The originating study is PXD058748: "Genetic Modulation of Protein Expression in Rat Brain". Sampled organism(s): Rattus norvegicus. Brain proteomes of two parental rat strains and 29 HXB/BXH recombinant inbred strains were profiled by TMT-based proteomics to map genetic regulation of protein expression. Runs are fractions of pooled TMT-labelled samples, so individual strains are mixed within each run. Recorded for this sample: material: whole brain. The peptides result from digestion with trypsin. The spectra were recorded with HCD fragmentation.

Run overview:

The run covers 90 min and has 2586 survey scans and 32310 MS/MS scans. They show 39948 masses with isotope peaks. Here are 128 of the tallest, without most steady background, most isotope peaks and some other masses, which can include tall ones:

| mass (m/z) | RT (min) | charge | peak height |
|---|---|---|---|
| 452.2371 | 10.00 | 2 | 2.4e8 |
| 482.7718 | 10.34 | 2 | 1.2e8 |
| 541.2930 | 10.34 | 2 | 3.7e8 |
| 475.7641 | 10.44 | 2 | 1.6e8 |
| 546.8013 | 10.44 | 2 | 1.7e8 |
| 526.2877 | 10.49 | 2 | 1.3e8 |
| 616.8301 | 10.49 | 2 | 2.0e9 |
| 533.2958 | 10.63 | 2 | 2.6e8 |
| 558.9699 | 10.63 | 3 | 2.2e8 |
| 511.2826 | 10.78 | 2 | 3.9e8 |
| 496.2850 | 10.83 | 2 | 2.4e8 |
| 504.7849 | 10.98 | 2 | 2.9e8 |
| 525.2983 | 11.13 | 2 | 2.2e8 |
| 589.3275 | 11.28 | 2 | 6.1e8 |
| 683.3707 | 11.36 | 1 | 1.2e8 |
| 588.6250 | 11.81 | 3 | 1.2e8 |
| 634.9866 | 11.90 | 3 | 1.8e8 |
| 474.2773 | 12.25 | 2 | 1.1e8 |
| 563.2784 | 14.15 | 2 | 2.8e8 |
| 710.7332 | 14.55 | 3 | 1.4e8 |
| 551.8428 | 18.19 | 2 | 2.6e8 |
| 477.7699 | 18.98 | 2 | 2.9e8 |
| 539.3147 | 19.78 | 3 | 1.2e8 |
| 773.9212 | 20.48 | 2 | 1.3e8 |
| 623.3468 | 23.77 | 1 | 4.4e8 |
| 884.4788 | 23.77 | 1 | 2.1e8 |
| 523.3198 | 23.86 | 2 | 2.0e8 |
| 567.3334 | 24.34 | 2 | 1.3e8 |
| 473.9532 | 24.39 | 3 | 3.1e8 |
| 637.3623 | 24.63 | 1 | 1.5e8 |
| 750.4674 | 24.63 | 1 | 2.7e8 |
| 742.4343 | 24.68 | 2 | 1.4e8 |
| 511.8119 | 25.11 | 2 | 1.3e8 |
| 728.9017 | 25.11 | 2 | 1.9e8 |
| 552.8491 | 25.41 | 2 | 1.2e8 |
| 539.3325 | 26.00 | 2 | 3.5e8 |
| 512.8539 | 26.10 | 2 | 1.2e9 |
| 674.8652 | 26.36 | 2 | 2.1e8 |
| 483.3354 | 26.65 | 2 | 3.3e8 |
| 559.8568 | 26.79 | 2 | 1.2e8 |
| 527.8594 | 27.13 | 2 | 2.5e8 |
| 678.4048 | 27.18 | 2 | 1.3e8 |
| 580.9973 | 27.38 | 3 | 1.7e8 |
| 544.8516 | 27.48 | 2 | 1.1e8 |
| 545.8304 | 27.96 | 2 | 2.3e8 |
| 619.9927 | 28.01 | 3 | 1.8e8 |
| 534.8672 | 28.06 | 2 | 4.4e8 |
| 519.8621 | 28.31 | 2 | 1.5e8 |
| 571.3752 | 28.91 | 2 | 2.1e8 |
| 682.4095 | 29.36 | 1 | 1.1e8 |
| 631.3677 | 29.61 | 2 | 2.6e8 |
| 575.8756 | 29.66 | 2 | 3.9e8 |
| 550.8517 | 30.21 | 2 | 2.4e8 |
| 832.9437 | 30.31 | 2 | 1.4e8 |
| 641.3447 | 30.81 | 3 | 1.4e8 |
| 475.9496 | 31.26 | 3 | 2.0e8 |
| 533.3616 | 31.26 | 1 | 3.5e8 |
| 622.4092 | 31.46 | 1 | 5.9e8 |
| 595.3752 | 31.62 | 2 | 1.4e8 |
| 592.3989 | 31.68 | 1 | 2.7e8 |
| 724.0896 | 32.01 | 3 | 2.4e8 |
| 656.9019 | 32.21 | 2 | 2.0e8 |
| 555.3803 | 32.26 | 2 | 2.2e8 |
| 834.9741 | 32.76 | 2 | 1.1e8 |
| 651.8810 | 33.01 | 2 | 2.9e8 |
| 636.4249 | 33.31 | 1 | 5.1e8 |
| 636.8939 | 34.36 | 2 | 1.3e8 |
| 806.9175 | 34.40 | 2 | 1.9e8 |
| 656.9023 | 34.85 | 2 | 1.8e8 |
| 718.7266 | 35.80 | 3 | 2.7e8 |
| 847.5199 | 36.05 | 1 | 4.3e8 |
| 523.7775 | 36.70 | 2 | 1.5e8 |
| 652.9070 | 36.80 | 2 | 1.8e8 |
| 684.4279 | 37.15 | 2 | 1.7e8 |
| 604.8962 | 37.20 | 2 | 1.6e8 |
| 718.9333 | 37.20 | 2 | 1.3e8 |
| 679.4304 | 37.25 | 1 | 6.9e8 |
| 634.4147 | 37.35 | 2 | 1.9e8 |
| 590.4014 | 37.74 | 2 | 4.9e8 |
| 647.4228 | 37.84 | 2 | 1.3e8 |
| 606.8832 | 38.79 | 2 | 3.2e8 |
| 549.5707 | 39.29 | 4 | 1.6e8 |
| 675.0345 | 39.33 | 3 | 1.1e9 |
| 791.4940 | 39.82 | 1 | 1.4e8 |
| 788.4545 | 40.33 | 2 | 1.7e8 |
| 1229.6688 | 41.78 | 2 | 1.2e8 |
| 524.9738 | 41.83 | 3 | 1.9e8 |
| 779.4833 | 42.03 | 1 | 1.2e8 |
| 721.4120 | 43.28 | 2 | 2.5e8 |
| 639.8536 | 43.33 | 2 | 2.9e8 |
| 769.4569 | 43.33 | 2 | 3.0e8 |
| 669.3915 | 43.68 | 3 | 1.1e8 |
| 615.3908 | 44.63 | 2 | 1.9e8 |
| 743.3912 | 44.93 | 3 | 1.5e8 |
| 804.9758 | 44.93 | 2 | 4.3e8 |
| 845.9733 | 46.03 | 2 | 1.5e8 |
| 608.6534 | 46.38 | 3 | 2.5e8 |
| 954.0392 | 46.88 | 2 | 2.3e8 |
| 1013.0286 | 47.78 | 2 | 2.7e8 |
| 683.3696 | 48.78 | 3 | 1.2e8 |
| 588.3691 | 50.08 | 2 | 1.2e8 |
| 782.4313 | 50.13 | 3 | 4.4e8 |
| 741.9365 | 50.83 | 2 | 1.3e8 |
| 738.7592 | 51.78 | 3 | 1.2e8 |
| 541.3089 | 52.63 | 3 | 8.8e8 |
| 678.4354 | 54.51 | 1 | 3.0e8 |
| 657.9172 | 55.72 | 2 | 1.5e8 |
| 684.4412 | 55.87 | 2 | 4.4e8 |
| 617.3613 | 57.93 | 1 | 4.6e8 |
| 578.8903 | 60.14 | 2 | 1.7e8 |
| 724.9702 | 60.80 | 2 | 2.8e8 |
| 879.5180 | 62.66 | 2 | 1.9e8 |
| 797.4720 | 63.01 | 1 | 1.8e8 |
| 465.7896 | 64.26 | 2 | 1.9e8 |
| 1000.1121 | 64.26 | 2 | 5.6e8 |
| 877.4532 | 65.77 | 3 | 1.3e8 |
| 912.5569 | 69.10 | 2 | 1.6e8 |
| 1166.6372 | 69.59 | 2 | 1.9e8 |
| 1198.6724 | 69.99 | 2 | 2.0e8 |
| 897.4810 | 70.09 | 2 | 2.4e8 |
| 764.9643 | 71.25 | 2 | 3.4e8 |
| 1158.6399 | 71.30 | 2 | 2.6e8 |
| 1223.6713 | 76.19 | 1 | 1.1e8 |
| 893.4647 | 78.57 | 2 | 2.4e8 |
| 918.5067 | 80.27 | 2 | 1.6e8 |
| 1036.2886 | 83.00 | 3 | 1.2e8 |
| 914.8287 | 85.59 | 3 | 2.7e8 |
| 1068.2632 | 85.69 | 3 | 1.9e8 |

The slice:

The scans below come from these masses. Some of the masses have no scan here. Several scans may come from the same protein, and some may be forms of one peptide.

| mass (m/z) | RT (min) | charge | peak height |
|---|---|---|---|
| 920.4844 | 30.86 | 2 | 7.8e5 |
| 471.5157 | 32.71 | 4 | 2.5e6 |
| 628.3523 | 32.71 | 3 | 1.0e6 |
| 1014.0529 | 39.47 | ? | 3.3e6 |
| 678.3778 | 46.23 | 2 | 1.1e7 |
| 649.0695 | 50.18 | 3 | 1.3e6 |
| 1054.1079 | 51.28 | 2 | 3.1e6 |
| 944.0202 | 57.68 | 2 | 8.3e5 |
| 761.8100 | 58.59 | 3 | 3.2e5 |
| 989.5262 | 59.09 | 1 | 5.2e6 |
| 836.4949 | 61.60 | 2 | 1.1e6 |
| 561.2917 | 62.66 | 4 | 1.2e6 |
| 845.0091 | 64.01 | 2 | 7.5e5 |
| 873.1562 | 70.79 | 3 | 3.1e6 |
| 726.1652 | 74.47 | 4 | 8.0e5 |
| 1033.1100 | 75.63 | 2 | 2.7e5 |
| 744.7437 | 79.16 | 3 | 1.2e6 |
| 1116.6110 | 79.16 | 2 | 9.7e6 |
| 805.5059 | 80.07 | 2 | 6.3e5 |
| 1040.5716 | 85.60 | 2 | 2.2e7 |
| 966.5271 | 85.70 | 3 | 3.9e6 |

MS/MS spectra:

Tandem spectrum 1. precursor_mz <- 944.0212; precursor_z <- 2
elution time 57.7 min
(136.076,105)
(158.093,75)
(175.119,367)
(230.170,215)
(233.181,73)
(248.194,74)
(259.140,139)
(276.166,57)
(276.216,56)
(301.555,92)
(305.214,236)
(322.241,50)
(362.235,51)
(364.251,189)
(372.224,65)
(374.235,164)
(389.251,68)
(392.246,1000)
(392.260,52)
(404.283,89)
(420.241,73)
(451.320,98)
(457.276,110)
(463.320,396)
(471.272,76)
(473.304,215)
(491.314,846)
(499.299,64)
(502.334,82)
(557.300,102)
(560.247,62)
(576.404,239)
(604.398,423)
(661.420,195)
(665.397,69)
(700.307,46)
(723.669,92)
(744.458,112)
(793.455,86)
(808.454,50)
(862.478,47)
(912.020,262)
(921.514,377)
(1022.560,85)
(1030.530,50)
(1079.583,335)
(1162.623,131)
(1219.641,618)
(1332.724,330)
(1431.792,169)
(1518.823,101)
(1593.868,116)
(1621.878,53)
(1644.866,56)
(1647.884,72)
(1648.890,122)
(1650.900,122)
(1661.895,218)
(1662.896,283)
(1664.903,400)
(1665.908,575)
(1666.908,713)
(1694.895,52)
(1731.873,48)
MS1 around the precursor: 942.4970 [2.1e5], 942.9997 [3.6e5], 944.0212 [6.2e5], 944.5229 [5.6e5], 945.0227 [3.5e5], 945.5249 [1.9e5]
Identified fragments:
392.246: b1
491.314: b2
1219.641: y13-CH4SO
604.398: b3
463.320: a2
921.514: y9
175.119: y1
1079.583: y11
1332.724: y14-CH4SO
912.020: parent-CH4SO²⁺
576.404: a3
305.214: tag ion
473.304: b2-H2O
661.420: b4
364.251: a1
1431.792: y15-CH4SO
259.140: y2-NH3
1162.623: y12-CH4SO
1593.868: b14-H2O
744.458: b5-CH4SO
136.076: immonium Y
793.455: y7
1022.560: y10
502.334: y4
158.093: y1-NH3
665.397: y5
389.251: y3
372.224: y3-NH3
276.166: y2
1694.895: b15-H2O
808.454: b5
Match: [+304.2071]-SVIGM[+15.9949]GTGAGAYILTR
Chance of being right: 99%
From: Protein NDRG1 (Ndrg1, Q6JE36)

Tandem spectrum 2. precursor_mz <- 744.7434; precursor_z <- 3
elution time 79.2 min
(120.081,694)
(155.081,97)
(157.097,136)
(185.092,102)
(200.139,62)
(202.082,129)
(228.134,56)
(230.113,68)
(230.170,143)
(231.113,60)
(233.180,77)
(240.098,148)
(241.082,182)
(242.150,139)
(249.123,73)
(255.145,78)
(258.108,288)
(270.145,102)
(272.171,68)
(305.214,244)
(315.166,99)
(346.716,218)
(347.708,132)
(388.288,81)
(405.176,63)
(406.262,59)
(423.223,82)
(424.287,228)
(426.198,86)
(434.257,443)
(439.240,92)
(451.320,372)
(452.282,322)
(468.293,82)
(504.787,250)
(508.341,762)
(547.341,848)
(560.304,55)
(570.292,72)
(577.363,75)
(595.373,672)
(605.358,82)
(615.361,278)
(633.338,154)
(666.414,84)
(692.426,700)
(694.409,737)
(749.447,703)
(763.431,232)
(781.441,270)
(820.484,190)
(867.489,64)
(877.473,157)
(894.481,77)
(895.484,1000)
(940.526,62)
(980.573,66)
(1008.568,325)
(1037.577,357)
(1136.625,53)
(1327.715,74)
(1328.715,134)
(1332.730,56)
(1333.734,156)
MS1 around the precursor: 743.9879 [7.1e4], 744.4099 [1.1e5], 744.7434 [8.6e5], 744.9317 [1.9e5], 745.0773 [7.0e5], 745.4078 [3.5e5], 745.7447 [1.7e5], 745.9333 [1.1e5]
Identified fragments:
895.484: b5
547.341: b2
508.341: y2
694.409: b3
749.447: y5
692.426: y4
120.081: immonium F
595.373: y3
434.257: b1
451.320: y1
1008.568: b6
258.108: internal QE
781.441: b4
305.214: tag ion
763.431: b4-H2O
346.716: y4²⁺
820.484: y6
877.473: b5-H2O
240.098: internal QE-H2O
242.150: internal LQ
157.097: internal PS-CO
202.082: internal SN
185.092: internal PS
315.166: internal SNL
155.081: internal GP
666.414: a3
577.363: y3-H2O
230.113: internal QE-CO
980.573: a6
867.489: a5
405.176: internal QEF
200.139: internal NL-CO
406.262: a1
228.134: internal NL
1136.625: b7
Match: [+304.2071]-ELFSNLQEFAGPSGK[+304.2071]
Chance of being right: 99%
From: Thiol methyltransferase 1A (Tmt1a, Q3KRE2)

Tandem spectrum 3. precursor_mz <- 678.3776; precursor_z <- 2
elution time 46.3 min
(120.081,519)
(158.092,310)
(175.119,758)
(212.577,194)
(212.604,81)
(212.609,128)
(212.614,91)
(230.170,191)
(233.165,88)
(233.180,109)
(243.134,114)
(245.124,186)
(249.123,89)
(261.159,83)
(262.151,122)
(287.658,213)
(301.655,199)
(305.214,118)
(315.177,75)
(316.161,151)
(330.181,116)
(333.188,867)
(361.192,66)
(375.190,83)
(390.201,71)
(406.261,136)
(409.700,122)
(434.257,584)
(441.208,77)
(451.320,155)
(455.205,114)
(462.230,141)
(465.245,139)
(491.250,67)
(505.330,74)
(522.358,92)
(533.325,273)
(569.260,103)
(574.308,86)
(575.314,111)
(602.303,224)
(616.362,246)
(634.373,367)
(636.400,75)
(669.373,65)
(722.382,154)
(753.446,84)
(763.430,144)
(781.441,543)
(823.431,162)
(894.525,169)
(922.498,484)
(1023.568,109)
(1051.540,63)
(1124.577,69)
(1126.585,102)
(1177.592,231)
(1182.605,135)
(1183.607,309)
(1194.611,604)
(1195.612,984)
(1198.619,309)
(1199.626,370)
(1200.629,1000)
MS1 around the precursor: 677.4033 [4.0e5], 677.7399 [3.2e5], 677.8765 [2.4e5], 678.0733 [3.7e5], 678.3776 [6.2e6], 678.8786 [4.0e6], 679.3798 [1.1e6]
Identified fragments:
333.188: y3
175.119: y1
434.257: b1
781.441: b4
120.081: immonium F
922.498: y8
634.373: b3
158.092: y1-NH3
533.325: b2
616.362: b3-H2O
245.124: y2-NH3
894.525: b5
823.431: y7
722.382: y6
316.161: y3-NH3
763.430: b4-H2O
462.230: y4
406.261: a1
262.151: y2
305.214: tag ion
243.134: internal LE
575.314: y5
1023.568: b6
249.123: internal TF
233.165: internal FL-CO
753.446: a4
261.159: internal FL
315.177: y3-H2O
505.330: a2
390.201: internal FLE
491.250: internal TFLE
669.373: parent-H2O²⁺
Match: [+304.2071]-EVTFLEASR
Chance of being right: 99%
From: Ras-related protein Rab-4A (Rab4a, P05714) (or a close relative)

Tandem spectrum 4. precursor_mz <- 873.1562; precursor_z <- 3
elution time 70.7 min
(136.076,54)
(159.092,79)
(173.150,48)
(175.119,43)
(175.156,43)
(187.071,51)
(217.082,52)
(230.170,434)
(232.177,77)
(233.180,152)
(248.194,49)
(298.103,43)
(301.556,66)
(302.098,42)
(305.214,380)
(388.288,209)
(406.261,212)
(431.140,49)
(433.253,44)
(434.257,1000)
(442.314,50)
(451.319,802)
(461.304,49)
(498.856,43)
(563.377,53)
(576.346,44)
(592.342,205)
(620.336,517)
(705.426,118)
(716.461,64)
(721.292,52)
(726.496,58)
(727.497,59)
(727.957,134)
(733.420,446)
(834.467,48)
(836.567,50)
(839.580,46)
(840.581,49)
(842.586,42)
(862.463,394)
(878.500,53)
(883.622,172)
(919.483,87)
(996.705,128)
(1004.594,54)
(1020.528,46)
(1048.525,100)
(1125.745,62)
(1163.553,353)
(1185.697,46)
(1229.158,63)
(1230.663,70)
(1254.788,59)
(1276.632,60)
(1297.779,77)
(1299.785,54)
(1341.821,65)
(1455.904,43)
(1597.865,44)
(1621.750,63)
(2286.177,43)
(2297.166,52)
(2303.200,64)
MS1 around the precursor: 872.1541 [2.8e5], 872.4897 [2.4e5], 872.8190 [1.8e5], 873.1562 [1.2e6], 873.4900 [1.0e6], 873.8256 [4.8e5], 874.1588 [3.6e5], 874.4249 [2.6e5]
Identified fragments:
434.257: b1
451.319: y1
620.336: b2
733.420: b3
862.463: b4
305.214: tag ion
1163.553: b7
406.261: a1
592.342: a2
883.622: y2
727.957: y7²⁺
996.705: y3
705.426: a3
1048.525: b6
919.483: b5
159.092: immonium W
1341.821: y6
1621.750: b11
1125.745: y4
1276.632: b8
1254.788: y5
878.500: y10²⁺
563.377: y4²⁺
217.082: internal SE
187.071: internal EG
442.314: y2²⁺
431.140: internal EGED
834.467: a4
1020.528: a6
498.856: y3²⁺
302.098: internal GED
Match: [+304.2071]-EWLEGEDLSEELK[+304.2071]K[+304.2071]
Chance of being right: 99%
From: Cytoskeleton-associated protein 5 (Ckap5, A0A8I6ALB1)

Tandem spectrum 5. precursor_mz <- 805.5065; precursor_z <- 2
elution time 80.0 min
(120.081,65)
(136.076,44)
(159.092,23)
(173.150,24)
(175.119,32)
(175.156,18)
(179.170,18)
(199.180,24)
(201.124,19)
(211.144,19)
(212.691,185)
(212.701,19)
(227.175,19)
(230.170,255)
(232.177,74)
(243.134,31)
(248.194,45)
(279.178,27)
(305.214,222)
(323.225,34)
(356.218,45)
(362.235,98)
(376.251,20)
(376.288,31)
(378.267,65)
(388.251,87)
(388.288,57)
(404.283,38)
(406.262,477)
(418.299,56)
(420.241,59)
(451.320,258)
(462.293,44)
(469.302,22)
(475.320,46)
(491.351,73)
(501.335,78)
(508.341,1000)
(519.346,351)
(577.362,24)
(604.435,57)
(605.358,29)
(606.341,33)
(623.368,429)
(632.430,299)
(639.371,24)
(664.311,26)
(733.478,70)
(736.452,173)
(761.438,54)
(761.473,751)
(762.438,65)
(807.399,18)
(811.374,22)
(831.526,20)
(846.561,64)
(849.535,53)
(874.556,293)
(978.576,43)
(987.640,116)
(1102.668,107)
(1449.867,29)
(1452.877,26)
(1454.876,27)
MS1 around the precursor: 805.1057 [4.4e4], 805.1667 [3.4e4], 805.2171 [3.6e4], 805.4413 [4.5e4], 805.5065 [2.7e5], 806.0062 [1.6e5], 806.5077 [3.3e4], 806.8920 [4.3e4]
Identified fragments:
508.341: y2
761.473: b4
406.262: b1
623.368: y3
519.346: b2
632.430: b3
874.556: b5
451.320: y1
305.214: tag ion
736.452: y4
987.640: b6
1102.668: b7
501.335: b2-H2O
491.351: a2
733.478: a4
378.267: a1
846.561: a5
604.435: a3
849.535: y5
356.218: internal LLE
978.576: y6
606.341: y3-NH3
243.134: internal LE
605.358: y3-H2O
199.180: internal LL-CO
469.302: internal LLEI
831.526: y5-H2O
227.175: internal LL
Match: [+304.2071]-TLLEILDGK[+304.2071]
Chance of being right: 99%
From: Homer protein homolog 1 (Homer1, Q9Z214)

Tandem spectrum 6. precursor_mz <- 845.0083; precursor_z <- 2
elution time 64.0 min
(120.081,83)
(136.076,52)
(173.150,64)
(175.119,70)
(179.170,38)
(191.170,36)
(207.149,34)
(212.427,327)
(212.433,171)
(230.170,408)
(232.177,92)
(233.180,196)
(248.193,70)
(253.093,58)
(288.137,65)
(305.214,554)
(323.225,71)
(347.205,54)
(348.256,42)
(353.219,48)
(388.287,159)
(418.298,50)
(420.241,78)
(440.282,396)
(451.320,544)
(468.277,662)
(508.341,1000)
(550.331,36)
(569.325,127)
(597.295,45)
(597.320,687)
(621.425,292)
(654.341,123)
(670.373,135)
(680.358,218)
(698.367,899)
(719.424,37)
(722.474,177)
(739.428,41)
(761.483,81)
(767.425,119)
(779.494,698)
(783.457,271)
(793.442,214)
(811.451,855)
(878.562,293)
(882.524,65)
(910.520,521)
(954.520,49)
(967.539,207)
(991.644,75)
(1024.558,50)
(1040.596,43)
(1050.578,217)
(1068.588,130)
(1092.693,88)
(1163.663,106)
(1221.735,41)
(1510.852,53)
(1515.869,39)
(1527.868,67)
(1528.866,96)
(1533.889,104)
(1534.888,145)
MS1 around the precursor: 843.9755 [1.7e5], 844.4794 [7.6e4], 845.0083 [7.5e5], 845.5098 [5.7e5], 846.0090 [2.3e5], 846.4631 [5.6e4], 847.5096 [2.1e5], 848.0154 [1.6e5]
Identified fragments:
508.341: y2
698.367: b3
811.451: b4
779.494: y5
597.320: b2
468.277: b1
305.214: tag ion
451.320: y1
910.520: b5
440.282: a1
878.562: y6
621.425: y3
783.457: a4
680.358: b3-H2O
1050.578: b7-H2O
793.442: b4-H2O
967.539: b6
722.474: y4
670.373: a3
1068.588: b7
569.325: a2
1163.663: b8-H2O
1092.693: y8
761.483: y5-H2O
991.644: y7
882.524: a5
136.076: immonium Y
1040.596: a7
1221.735: y9
Match: [+304.2071]-YETLVGTIGK[+304.2071]
Chance of being right: 99%
From: M phase phosphoprotein 6 (Mphosph6, M0RDX0)

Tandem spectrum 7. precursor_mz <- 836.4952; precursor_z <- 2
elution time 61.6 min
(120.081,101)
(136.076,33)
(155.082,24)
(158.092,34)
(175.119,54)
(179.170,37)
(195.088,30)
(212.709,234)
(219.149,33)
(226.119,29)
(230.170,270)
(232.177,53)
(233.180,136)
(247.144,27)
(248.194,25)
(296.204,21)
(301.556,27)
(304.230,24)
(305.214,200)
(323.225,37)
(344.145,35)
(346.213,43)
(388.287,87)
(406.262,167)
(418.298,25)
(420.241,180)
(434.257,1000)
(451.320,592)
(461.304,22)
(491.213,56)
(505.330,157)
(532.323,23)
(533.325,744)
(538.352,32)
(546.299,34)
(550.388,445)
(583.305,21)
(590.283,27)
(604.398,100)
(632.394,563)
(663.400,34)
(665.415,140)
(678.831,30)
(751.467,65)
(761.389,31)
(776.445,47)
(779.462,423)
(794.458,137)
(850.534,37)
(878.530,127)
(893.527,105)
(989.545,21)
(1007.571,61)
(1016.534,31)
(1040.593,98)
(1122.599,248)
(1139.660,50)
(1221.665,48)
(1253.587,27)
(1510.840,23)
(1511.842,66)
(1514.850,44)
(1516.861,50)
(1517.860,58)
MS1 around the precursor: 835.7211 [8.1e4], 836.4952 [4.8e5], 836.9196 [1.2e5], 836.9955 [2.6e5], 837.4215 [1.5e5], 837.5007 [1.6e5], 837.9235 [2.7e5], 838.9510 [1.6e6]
Identified fragments:
434.257: b1
533.325: b2
451.320: y1
632.394: b3
550.388: y2
779.462: b4
1122.599: b7
305.214: tag ion
406.262: a1
505.330: a2
665.415: y3
794.458: y4
878.530: b5
893.527: y5
120.081: immonium F
604.398: a3
1040.593: y6
751.467: a4
1007.571: b6
491.213: internal FVED
1139.660: y7
1221.665: b8
776.445: y4-H2O
346.213: internal VVF
850.534: a5
344.145: internal VED
219.149: internal VF-CO
247.144: internal VF
Match: [+304.2071]-EVVFVEDVK[+304.2071]
Chance of being right: 99%
From: E3 ubiquitin-protein ligase UBR5 (Ubr5, Q62671)

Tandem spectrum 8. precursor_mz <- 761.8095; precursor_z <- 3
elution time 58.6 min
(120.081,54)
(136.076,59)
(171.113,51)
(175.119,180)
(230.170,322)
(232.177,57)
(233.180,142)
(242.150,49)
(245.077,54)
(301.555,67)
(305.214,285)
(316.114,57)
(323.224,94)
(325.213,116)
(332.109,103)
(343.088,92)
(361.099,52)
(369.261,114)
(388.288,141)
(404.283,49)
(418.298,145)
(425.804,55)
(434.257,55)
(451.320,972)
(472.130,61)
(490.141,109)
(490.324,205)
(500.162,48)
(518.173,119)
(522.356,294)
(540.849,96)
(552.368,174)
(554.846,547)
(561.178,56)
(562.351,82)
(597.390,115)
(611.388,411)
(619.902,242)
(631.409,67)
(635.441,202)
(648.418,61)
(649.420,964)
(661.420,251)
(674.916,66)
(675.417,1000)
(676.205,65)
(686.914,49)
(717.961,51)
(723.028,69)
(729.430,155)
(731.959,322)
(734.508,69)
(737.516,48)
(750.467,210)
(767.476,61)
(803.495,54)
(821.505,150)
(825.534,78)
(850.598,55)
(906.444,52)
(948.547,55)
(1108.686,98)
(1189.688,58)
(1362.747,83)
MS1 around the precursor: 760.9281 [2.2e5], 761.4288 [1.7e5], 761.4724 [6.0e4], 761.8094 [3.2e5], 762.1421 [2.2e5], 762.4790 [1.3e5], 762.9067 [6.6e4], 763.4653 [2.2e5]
Identified fragments:
675.417: b6²⁺
451.320: y1
649.420: y3
554.846: b4²⁺
611.388: b5²⁺
731.959: b7²⁺
305.214: tag ion
750.467: y4
490.324: b3²⁺
552.368: y2
821.505: y5
325.213: y3²⁺
369.261: b1²⁺
1108.686: b4
631.409: y3-H2O
767.476: b8²⁺
850.598: b2
425.804: b2²⁺
803.495: y5-H2O
242.150: internal LQ
737.516: b1
Match: [+304.2071]-K[+304.2071]LEELQLATPTK[+304.2071]
Chance of being right: 99%
From: Myotubularin (Mtm1, Q6AXQ4)

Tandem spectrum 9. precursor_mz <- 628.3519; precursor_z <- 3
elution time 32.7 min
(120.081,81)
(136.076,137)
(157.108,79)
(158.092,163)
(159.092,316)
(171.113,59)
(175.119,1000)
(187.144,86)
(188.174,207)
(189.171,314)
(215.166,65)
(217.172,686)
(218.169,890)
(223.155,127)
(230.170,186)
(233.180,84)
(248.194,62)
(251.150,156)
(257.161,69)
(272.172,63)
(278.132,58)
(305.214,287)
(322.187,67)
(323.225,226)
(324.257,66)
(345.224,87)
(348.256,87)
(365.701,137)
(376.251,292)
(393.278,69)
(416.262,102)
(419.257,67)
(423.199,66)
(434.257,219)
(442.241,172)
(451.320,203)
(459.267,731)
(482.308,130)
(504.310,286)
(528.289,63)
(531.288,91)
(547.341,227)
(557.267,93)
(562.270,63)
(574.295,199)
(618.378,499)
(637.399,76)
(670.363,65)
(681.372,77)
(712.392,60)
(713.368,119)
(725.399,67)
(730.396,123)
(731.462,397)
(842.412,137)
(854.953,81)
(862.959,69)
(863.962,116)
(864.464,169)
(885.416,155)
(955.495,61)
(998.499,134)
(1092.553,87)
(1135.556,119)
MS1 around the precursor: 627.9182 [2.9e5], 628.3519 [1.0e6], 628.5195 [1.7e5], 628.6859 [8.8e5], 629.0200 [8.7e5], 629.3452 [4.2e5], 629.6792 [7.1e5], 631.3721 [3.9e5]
Identified fragments:
175.119: y1
459.267: y4
618.378: b3
731.462: b4
305.214: tag ion
547.341: b2
434.257: b1
574.295: y5
442.241: y4-NH3
158.092: y1-NH3
251.150: internal IH
885.416: y8-NH3
365.701: y6²⁺
998.499: y9-NH3
223.155: internal IH-CO
730.396: y6
713.368: y6-NH3
1135.556: y10-NH3
557.267: y5-NH3
345.224: y3
157.108: y1-H2O
257.161: y2-NH3
322.187: internal AIH
725.399: y13²⁺
423.199: internal HIGD
171.113: internal IG
Match: [+304.2071]-EIAIHIGDRDNAVR
Chance of being right: 99%
From: Cytoskeleton-associated protein 5 (Ckap5, A0A8I6ALB1)

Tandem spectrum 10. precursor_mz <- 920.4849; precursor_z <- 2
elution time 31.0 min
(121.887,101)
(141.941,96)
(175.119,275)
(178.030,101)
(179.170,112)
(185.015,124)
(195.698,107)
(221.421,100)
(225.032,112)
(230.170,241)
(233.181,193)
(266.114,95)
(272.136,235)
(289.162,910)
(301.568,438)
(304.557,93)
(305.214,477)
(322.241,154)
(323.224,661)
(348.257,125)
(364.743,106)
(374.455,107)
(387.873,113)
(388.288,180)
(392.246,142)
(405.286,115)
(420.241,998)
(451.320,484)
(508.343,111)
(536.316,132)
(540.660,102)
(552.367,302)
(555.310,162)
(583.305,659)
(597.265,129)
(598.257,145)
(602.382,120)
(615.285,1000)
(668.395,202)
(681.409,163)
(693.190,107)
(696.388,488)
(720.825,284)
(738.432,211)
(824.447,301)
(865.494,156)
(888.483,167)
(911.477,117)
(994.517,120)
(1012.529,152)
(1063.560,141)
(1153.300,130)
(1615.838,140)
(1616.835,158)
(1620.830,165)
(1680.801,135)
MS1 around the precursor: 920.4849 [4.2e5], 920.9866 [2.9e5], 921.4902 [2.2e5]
Identified fragments:
420.241: b1
583.305: b2
696.388: b3
451.320: y1
305.214: tag ion
552.367: y2
824.447: b4
668.395: a3
888.483: parent-CH4SO²⁺
681.409: y3
555.310: a2
865.494: y5-CH4SO
1012.529: b6
392.246: a1
994.517: b6-H2O
911.477: b5
Match: [+304.2071]-DYIQSTM[+15.9949]ETK[+304.2071]
Chance of being right: 99%
From: non-specific serine/threonine protein kinase (Tp53rka, A6JXF6)

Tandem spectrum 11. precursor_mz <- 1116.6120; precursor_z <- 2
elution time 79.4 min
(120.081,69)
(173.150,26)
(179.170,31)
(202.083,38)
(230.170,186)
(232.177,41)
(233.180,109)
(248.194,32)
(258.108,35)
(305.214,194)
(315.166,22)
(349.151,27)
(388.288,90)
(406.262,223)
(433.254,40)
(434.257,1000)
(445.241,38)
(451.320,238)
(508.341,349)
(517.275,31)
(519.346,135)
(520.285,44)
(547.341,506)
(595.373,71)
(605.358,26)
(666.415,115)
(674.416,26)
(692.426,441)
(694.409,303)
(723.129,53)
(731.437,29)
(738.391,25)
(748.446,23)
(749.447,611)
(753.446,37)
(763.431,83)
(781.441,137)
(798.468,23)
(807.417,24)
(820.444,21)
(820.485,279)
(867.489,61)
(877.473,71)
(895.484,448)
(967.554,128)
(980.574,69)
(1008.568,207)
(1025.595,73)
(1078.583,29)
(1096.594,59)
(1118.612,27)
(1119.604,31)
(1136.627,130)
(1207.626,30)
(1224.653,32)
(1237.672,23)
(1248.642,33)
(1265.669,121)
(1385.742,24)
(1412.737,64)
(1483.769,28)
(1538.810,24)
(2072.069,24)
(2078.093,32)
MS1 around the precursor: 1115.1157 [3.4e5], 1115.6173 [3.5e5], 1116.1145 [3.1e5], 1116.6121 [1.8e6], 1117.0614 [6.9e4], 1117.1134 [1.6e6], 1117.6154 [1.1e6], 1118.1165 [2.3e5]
Same neutral mass as scan 2, in a different charge state and at about the same time. The peaks in common include scan 2's b6, b7, y1, y2, y3, y4, y5 and y6.
Identified fragments:
434.257: b1
749.447: y5
547.341: b2
895.484: b5
692.426: y4
508.341: y2
694.409: b3
820.485: y6
451.320: y1
406.262: a1
1008.568: b6
305.214: tag ion
781.441: b4
519.346: a2
1136.627: b7
967.554: y7
1265.669: b8
666.415: a3
763.431: b4-H2O
877.473: b5-H2O
595.373: y3
120.081: immonium F
980.574: a6
1412.737: b9
867.489: a5
1096.594: y8
202.083: internal SN
753.446: a4
258.108: internal QE
1248.642: b8-NH3
1224.653: y9
1119.604: b7-NH3
1207.626: y9-NH3
1078.583: y8-H2O
731.437: y5-H2O
1483.769: b10
1118.612: b7-H2O
349.151: internal FSN
674.416: y4-H2O
1538.810: y12
1237.672: a8
315.166: internal SNL
Match: [+304.2071]-ELFSNLQEFAGPSGK[+304.2071]
Chance of being right: 99%
From: Thiol methyltransferase 1A (Tmt1a, Q3KRE2)

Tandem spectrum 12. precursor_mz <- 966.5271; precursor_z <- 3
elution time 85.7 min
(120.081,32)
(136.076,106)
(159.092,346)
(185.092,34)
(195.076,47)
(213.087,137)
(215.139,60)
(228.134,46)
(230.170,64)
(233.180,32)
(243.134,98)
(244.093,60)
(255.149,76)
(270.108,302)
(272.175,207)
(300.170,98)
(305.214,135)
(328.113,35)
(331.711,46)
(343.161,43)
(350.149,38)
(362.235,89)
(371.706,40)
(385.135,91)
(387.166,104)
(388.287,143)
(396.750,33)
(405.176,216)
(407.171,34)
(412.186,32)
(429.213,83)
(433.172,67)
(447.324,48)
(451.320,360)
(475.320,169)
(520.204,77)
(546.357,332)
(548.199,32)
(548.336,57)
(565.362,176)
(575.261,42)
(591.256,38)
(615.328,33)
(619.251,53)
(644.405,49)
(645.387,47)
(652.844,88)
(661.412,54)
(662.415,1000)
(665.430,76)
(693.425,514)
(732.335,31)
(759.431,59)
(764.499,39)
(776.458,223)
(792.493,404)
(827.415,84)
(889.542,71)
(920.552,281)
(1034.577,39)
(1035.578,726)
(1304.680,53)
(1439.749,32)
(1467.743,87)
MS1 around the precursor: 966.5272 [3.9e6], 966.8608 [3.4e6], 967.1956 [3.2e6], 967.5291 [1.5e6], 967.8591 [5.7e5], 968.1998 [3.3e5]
Identified fragments:
662.415: y3
1035.578: b7
693.425: b4
792.493: b5
451.320: y1
159.092: immonium W
546.357: b3
270.108: internal PDG
920.552: b6
776.458: y4
272.175: internal WI-CO
565.362: y2
475.320: b2
213.087: internal DP
305.214: tag ion
136.076: immonium Y
300.170: internal WI
243.134: internal IE
385.135: internal DPDG
362.235: b1
1467.743: b11
429.213: internal WIE
665.430: a4
889.542: y5
433.172: internal PDGY
215.139: internal IE-CO
244.093: internal QD
759.431: y4-NH3
548.336: y2-NH3
619.251: internal PDGYW
1304.680: b10
644.405: y3-H2O
447.324: a2
645.387: y3-NH3
228.134: internal VQ
331.711: y3²⁺
343.161: internal VQD
764.499: a5
350.149: internal YW
328.113: internal DPD
407.171: internal GYW
185.092: internal DP-CO
1439.749: a11
120.081: immonium F
732.335: internal PDGYWI
Match: [+304.2071]-GLAFVQDPDGYWIEILNPNK[+304.2071]
Chance of being right: 99%
From: Lactoylglutathione lyase (Glo1, Q6P7Q4)

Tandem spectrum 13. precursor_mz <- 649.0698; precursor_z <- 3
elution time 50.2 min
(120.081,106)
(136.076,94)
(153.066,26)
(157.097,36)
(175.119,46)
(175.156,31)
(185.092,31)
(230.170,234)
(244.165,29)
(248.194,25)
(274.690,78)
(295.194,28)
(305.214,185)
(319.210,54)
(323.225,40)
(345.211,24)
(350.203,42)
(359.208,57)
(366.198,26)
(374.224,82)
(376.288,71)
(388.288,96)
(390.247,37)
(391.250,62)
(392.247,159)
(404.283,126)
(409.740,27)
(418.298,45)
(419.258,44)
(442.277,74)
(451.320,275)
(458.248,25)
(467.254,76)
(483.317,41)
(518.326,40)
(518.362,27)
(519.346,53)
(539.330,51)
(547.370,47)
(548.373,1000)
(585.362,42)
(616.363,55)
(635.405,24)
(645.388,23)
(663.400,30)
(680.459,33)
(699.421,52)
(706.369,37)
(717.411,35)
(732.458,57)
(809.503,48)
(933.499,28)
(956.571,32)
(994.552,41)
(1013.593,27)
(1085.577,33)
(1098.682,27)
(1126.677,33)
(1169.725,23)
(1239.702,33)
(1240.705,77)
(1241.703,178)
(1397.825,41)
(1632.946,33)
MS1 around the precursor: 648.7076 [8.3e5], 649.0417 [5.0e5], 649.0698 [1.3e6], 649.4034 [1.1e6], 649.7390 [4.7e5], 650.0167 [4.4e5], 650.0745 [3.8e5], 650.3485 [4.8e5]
Identified fragments:
548.373: y2
451.320: y1
305.214: tag ion
404.283: b1
120.081: immonium F
274.690: y2²⁺
376.288: a1
699.421: b7²⁺
585.362: b5²⁺
483.317: b3²⁺
1397.825: b7
663.400: y3
645.388: y3-H2O
1169.725: b5
Match: [+304.2071]-VK[+304.2071]EFGIDPK[+304.2071]
Chance of being right: 99%
From: Glucose-6-phosphate isomerase (Gpi, Q6P6V0)

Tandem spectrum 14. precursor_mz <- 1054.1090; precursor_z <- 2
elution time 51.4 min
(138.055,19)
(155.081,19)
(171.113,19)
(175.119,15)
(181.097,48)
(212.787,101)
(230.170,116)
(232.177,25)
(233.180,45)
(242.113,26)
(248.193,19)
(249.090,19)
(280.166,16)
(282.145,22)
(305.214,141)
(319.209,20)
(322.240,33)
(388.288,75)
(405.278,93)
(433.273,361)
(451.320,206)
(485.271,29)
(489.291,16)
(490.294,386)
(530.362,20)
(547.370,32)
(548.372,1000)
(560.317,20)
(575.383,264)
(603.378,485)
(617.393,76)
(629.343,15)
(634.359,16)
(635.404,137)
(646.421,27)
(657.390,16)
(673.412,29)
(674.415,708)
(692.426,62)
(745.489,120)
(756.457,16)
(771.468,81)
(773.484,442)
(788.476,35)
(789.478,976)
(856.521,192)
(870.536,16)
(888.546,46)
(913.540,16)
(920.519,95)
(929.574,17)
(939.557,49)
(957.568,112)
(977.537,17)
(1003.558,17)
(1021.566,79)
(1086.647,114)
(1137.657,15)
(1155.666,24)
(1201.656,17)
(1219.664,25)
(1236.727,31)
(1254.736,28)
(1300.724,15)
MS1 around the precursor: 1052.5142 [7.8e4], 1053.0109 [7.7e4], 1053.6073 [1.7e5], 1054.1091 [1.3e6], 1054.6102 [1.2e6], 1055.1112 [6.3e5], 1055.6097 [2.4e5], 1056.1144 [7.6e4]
Identified fragments:
548.372: y2
789.478: y5
674.415: b4
603.378: b3
773.484: b5
490.294: b2
433.273: b1
575.383: a3
451.320: y1
856.521: b6-CH4SO
305.214: tag ion
635.404: y3
745.489: a5
1086.647: y8
957.568: b7-CH4SO
920.519: b6
405.278: a1
771.468: y5-H2O
1021.566: b7
617.393: y3-H2O
692.426: y4
888.546: y6
1254.736: b10-CH4SO
646.421: a4
242.113: internal PGS
1219.664: b9
1155.666: b9-CH4SO
530.362: y2-H2O
249.090: internal M[+15.9949]T
155.081: internal PG
171.113: internal GI
1201.656: b9-H2O
1003.558: b7-H2O
657.390: b4-NH3
756.457: b5-NH3
870.536: y6-H2O
1300.724: b10-H2O
Match: [+304.2071]-QGIAVM[+15.9949]TPTVPGSPK[+304.2071]
Chance of being right: 99%
From: SH3 and multiple ankyrin repeat domains protein 2 (Shank2, Q9QX74)

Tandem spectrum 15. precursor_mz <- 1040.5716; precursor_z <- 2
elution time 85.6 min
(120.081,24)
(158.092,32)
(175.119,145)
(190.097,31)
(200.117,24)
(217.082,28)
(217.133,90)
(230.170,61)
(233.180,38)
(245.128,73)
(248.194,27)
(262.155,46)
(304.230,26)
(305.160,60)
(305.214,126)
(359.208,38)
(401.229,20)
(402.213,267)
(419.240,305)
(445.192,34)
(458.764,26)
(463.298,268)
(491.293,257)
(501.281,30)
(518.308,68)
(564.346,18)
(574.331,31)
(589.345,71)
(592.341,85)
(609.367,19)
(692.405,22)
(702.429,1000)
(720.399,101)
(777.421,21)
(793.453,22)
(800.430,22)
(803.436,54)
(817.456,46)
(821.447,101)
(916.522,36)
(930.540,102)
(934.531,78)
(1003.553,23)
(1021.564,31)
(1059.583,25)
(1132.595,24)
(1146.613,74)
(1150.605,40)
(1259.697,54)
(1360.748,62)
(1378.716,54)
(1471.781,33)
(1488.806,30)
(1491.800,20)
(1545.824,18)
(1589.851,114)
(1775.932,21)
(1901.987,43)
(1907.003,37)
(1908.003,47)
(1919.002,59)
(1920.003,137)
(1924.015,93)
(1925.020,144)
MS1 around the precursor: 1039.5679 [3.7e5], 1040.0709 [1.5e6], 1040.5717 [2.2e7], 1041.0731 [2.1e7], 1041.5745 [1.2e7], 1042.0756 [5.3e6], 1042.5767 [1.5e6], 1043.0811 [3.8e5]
Identified fragments:
702.429: y6
419.240: y3
463.298: a1
402.213: y3-NH3
491.293: b1
175.119: y1
305.214: tag ion
1589.851: y14
930.540: y8
720.399: b3
821.447: b4
217.133: internal PF-CO
592.341: b2
934.531: b5
1146.613: y10
245.128: internal PF
589.345: y5
518.308: y4
1360.748: y12
305.160: y2-NH3
803.436: b4-H2O
1259.697: y11
1378.716: b9
817.456: y7
1150.605: b7
916.522: b5-H2O
445.192: internal SELD
1471.781: y13-NH3
158.092: y1-NH3
1021.564: b6
574.331: b2-H2O
1488.806: y13
501.281: y4-NH3
217.082: internal SE
1059.583: y9
1132.595: b7-H2O
120.081: immonium F
1003.553: b6-H2O
692.405: a3
800.430: y7-NH3
793.453: a4
1491.800: b10
401.229: y3-H2O
564.346: a2
Match: [+304.2071]-WTQTLSELDLAVPFR
Chance of being right: 99%
From: Nuclear migration protein nudC (Nudc, Q63525)

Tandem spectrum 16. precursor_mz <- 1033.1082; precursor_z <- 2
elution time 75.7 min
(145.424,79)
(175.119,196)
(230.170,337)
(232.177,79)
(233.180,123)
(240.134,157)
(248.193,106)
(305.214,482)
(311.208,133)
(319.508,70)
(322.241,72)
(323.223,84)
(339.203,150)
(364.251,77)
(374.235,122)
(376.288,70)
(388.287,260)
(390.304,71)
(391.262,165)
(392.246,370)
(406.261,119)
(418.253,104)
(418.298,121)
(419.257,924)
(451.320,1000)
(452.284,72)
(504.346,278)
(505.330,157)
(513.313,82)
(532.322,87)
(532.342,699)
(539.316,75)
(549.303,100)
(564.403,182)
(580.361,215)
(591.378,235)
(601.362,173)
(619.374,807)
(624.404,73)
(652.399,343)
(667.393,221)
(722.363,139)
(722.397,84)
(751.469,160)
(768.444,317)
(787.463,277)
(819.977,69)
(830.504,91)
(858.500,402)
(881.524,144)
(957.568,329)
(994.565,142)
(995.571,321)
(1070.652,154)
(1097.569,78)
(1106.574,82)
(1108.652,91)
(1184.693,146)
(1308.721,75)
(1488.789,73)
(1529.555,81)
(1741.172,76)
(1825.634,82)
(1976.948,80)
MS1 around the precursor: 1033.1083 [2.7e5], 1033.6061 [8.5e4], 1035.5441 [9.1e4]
Identified fragments:
451.320: y1
419.257: b1
619.374: b3
532.342: b2
305.214: tag ion
858.500: b6
957.568: b7
995.571: y6
768.444: y4
504.346: a2
787.463: b5
591.378: a3
667.393: y3
580.361: y2
601.362: b3-H2O
391.262: a1
240.134: internal PAA
1070.652: b8
339.203: internal PAAV
1184.693: b9
881.524: y5
1108.652: y7
830.504: a6
452.284: internal PAAVI
Match: [+304.2071]-NLSPAAVINLTSEK[+304.2071]
Chance of being right: 99%
From: Amyloid beta precursor protein binding family B member 2 (Apbb2, A0A8I6A9I8)

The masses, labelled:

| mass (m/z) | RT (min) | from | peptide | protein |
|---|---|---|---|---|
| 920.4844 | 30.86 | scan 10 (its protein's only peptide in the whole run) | [+304.2071]-DYIQSTM[+15.9949]ETK[+304.2071] | Tp53rka (rests on one peptide) |
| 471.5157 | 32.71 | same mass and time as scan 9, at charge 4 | [+304.2071]-EIAIHIGDRDNAVR | Ckap5 |
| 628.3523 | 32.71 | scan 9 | [+304.2071]-EIAIHIGDRDNAVR | Ckap5 |
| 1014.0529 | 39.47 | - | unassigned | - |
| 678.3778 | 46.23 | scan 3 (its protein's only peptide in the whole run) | [+304.2071]-EVTFLEASR | Rab4a (or a close relative) (rests on one peptide) |
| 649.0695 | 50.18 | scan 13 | [+304.2071]-VK[+304.2071]EFGIDPK[+304.2071] | Gpi |
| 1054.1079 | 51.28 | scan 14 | [+304.2071]-QGIAVM[+15.9949]TPTVPGSPK[+304.2071] | Shank2 |
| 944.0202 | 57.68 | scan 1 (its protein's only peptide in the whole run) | [+304.2071]-SVIGM[+15.9949]GTGAGAYILTR | Ndrg1 (rests on one peptide) |
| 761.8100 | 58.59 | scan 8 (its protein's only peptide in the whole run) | [+304.2071]-K[+304.2071]LEELQLATPTK[+304.2071] | Mtm1 (rests on one peptide) |
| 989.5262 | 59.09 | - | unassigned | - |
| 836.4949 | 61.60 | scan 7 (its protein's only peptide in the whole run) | [+304.2071]-EVVFVEDVK[+304.2071] | Ubr5 (rests on one peptide) |
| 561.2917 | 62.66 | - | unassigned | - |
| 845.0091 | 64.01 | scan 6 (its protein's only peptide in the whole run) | [+304.2071]-YETLVGTIGK[+304.2071] | Mphosph6 (rests on one peptide) |
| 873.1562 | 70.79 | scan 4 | [+304.2071]-EWLEGEDLSEELK[+304.2071]K[+304.2071] | Ckap5 |
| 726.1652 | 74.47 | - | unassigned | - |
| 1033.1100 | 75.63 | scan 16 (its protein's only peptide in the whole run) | [+304.2071]-NLSPAAVINLTSEK[+304.2071] | Apbb2 (rests on one peptide) |
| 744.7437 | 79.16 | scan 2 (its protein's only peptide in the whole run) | [+304.2071]-ELFSNLQEFAGPSGK[+304.2071] | Tmt1a (rests on one peptide) |
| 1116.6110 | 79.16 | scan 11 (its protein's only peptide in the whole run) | [+304.2071]-ELFSNLQEFAGPSGK[+304.2071] | Tmt1a (rests on one peptide) |
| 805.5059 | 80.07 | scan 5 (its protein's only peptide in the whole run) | [+304.2071]-TLLEILDGK[+304.2071] | Homer1 (rests on one peptide) |
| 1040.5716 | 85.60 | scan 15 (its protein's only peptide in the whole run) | [+304.2071]-WTQTLSELDLAVPFR | Nudc (rests on one peptide) |
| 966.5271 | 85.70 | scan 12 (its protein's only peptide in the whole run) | [+304.2071]-GLAFVQDPDGYWIEILNPNK[+304.2071] | Glo1 (rests on one peptide) |

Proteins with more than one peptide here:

- Scans 4 and 9: 2 peptides of Cytoskeleton-associated protein 5 (Ckap5, A0A8I6ALB1). These scans cover residues 976-989 and 1370-1383 of its 2040 residues.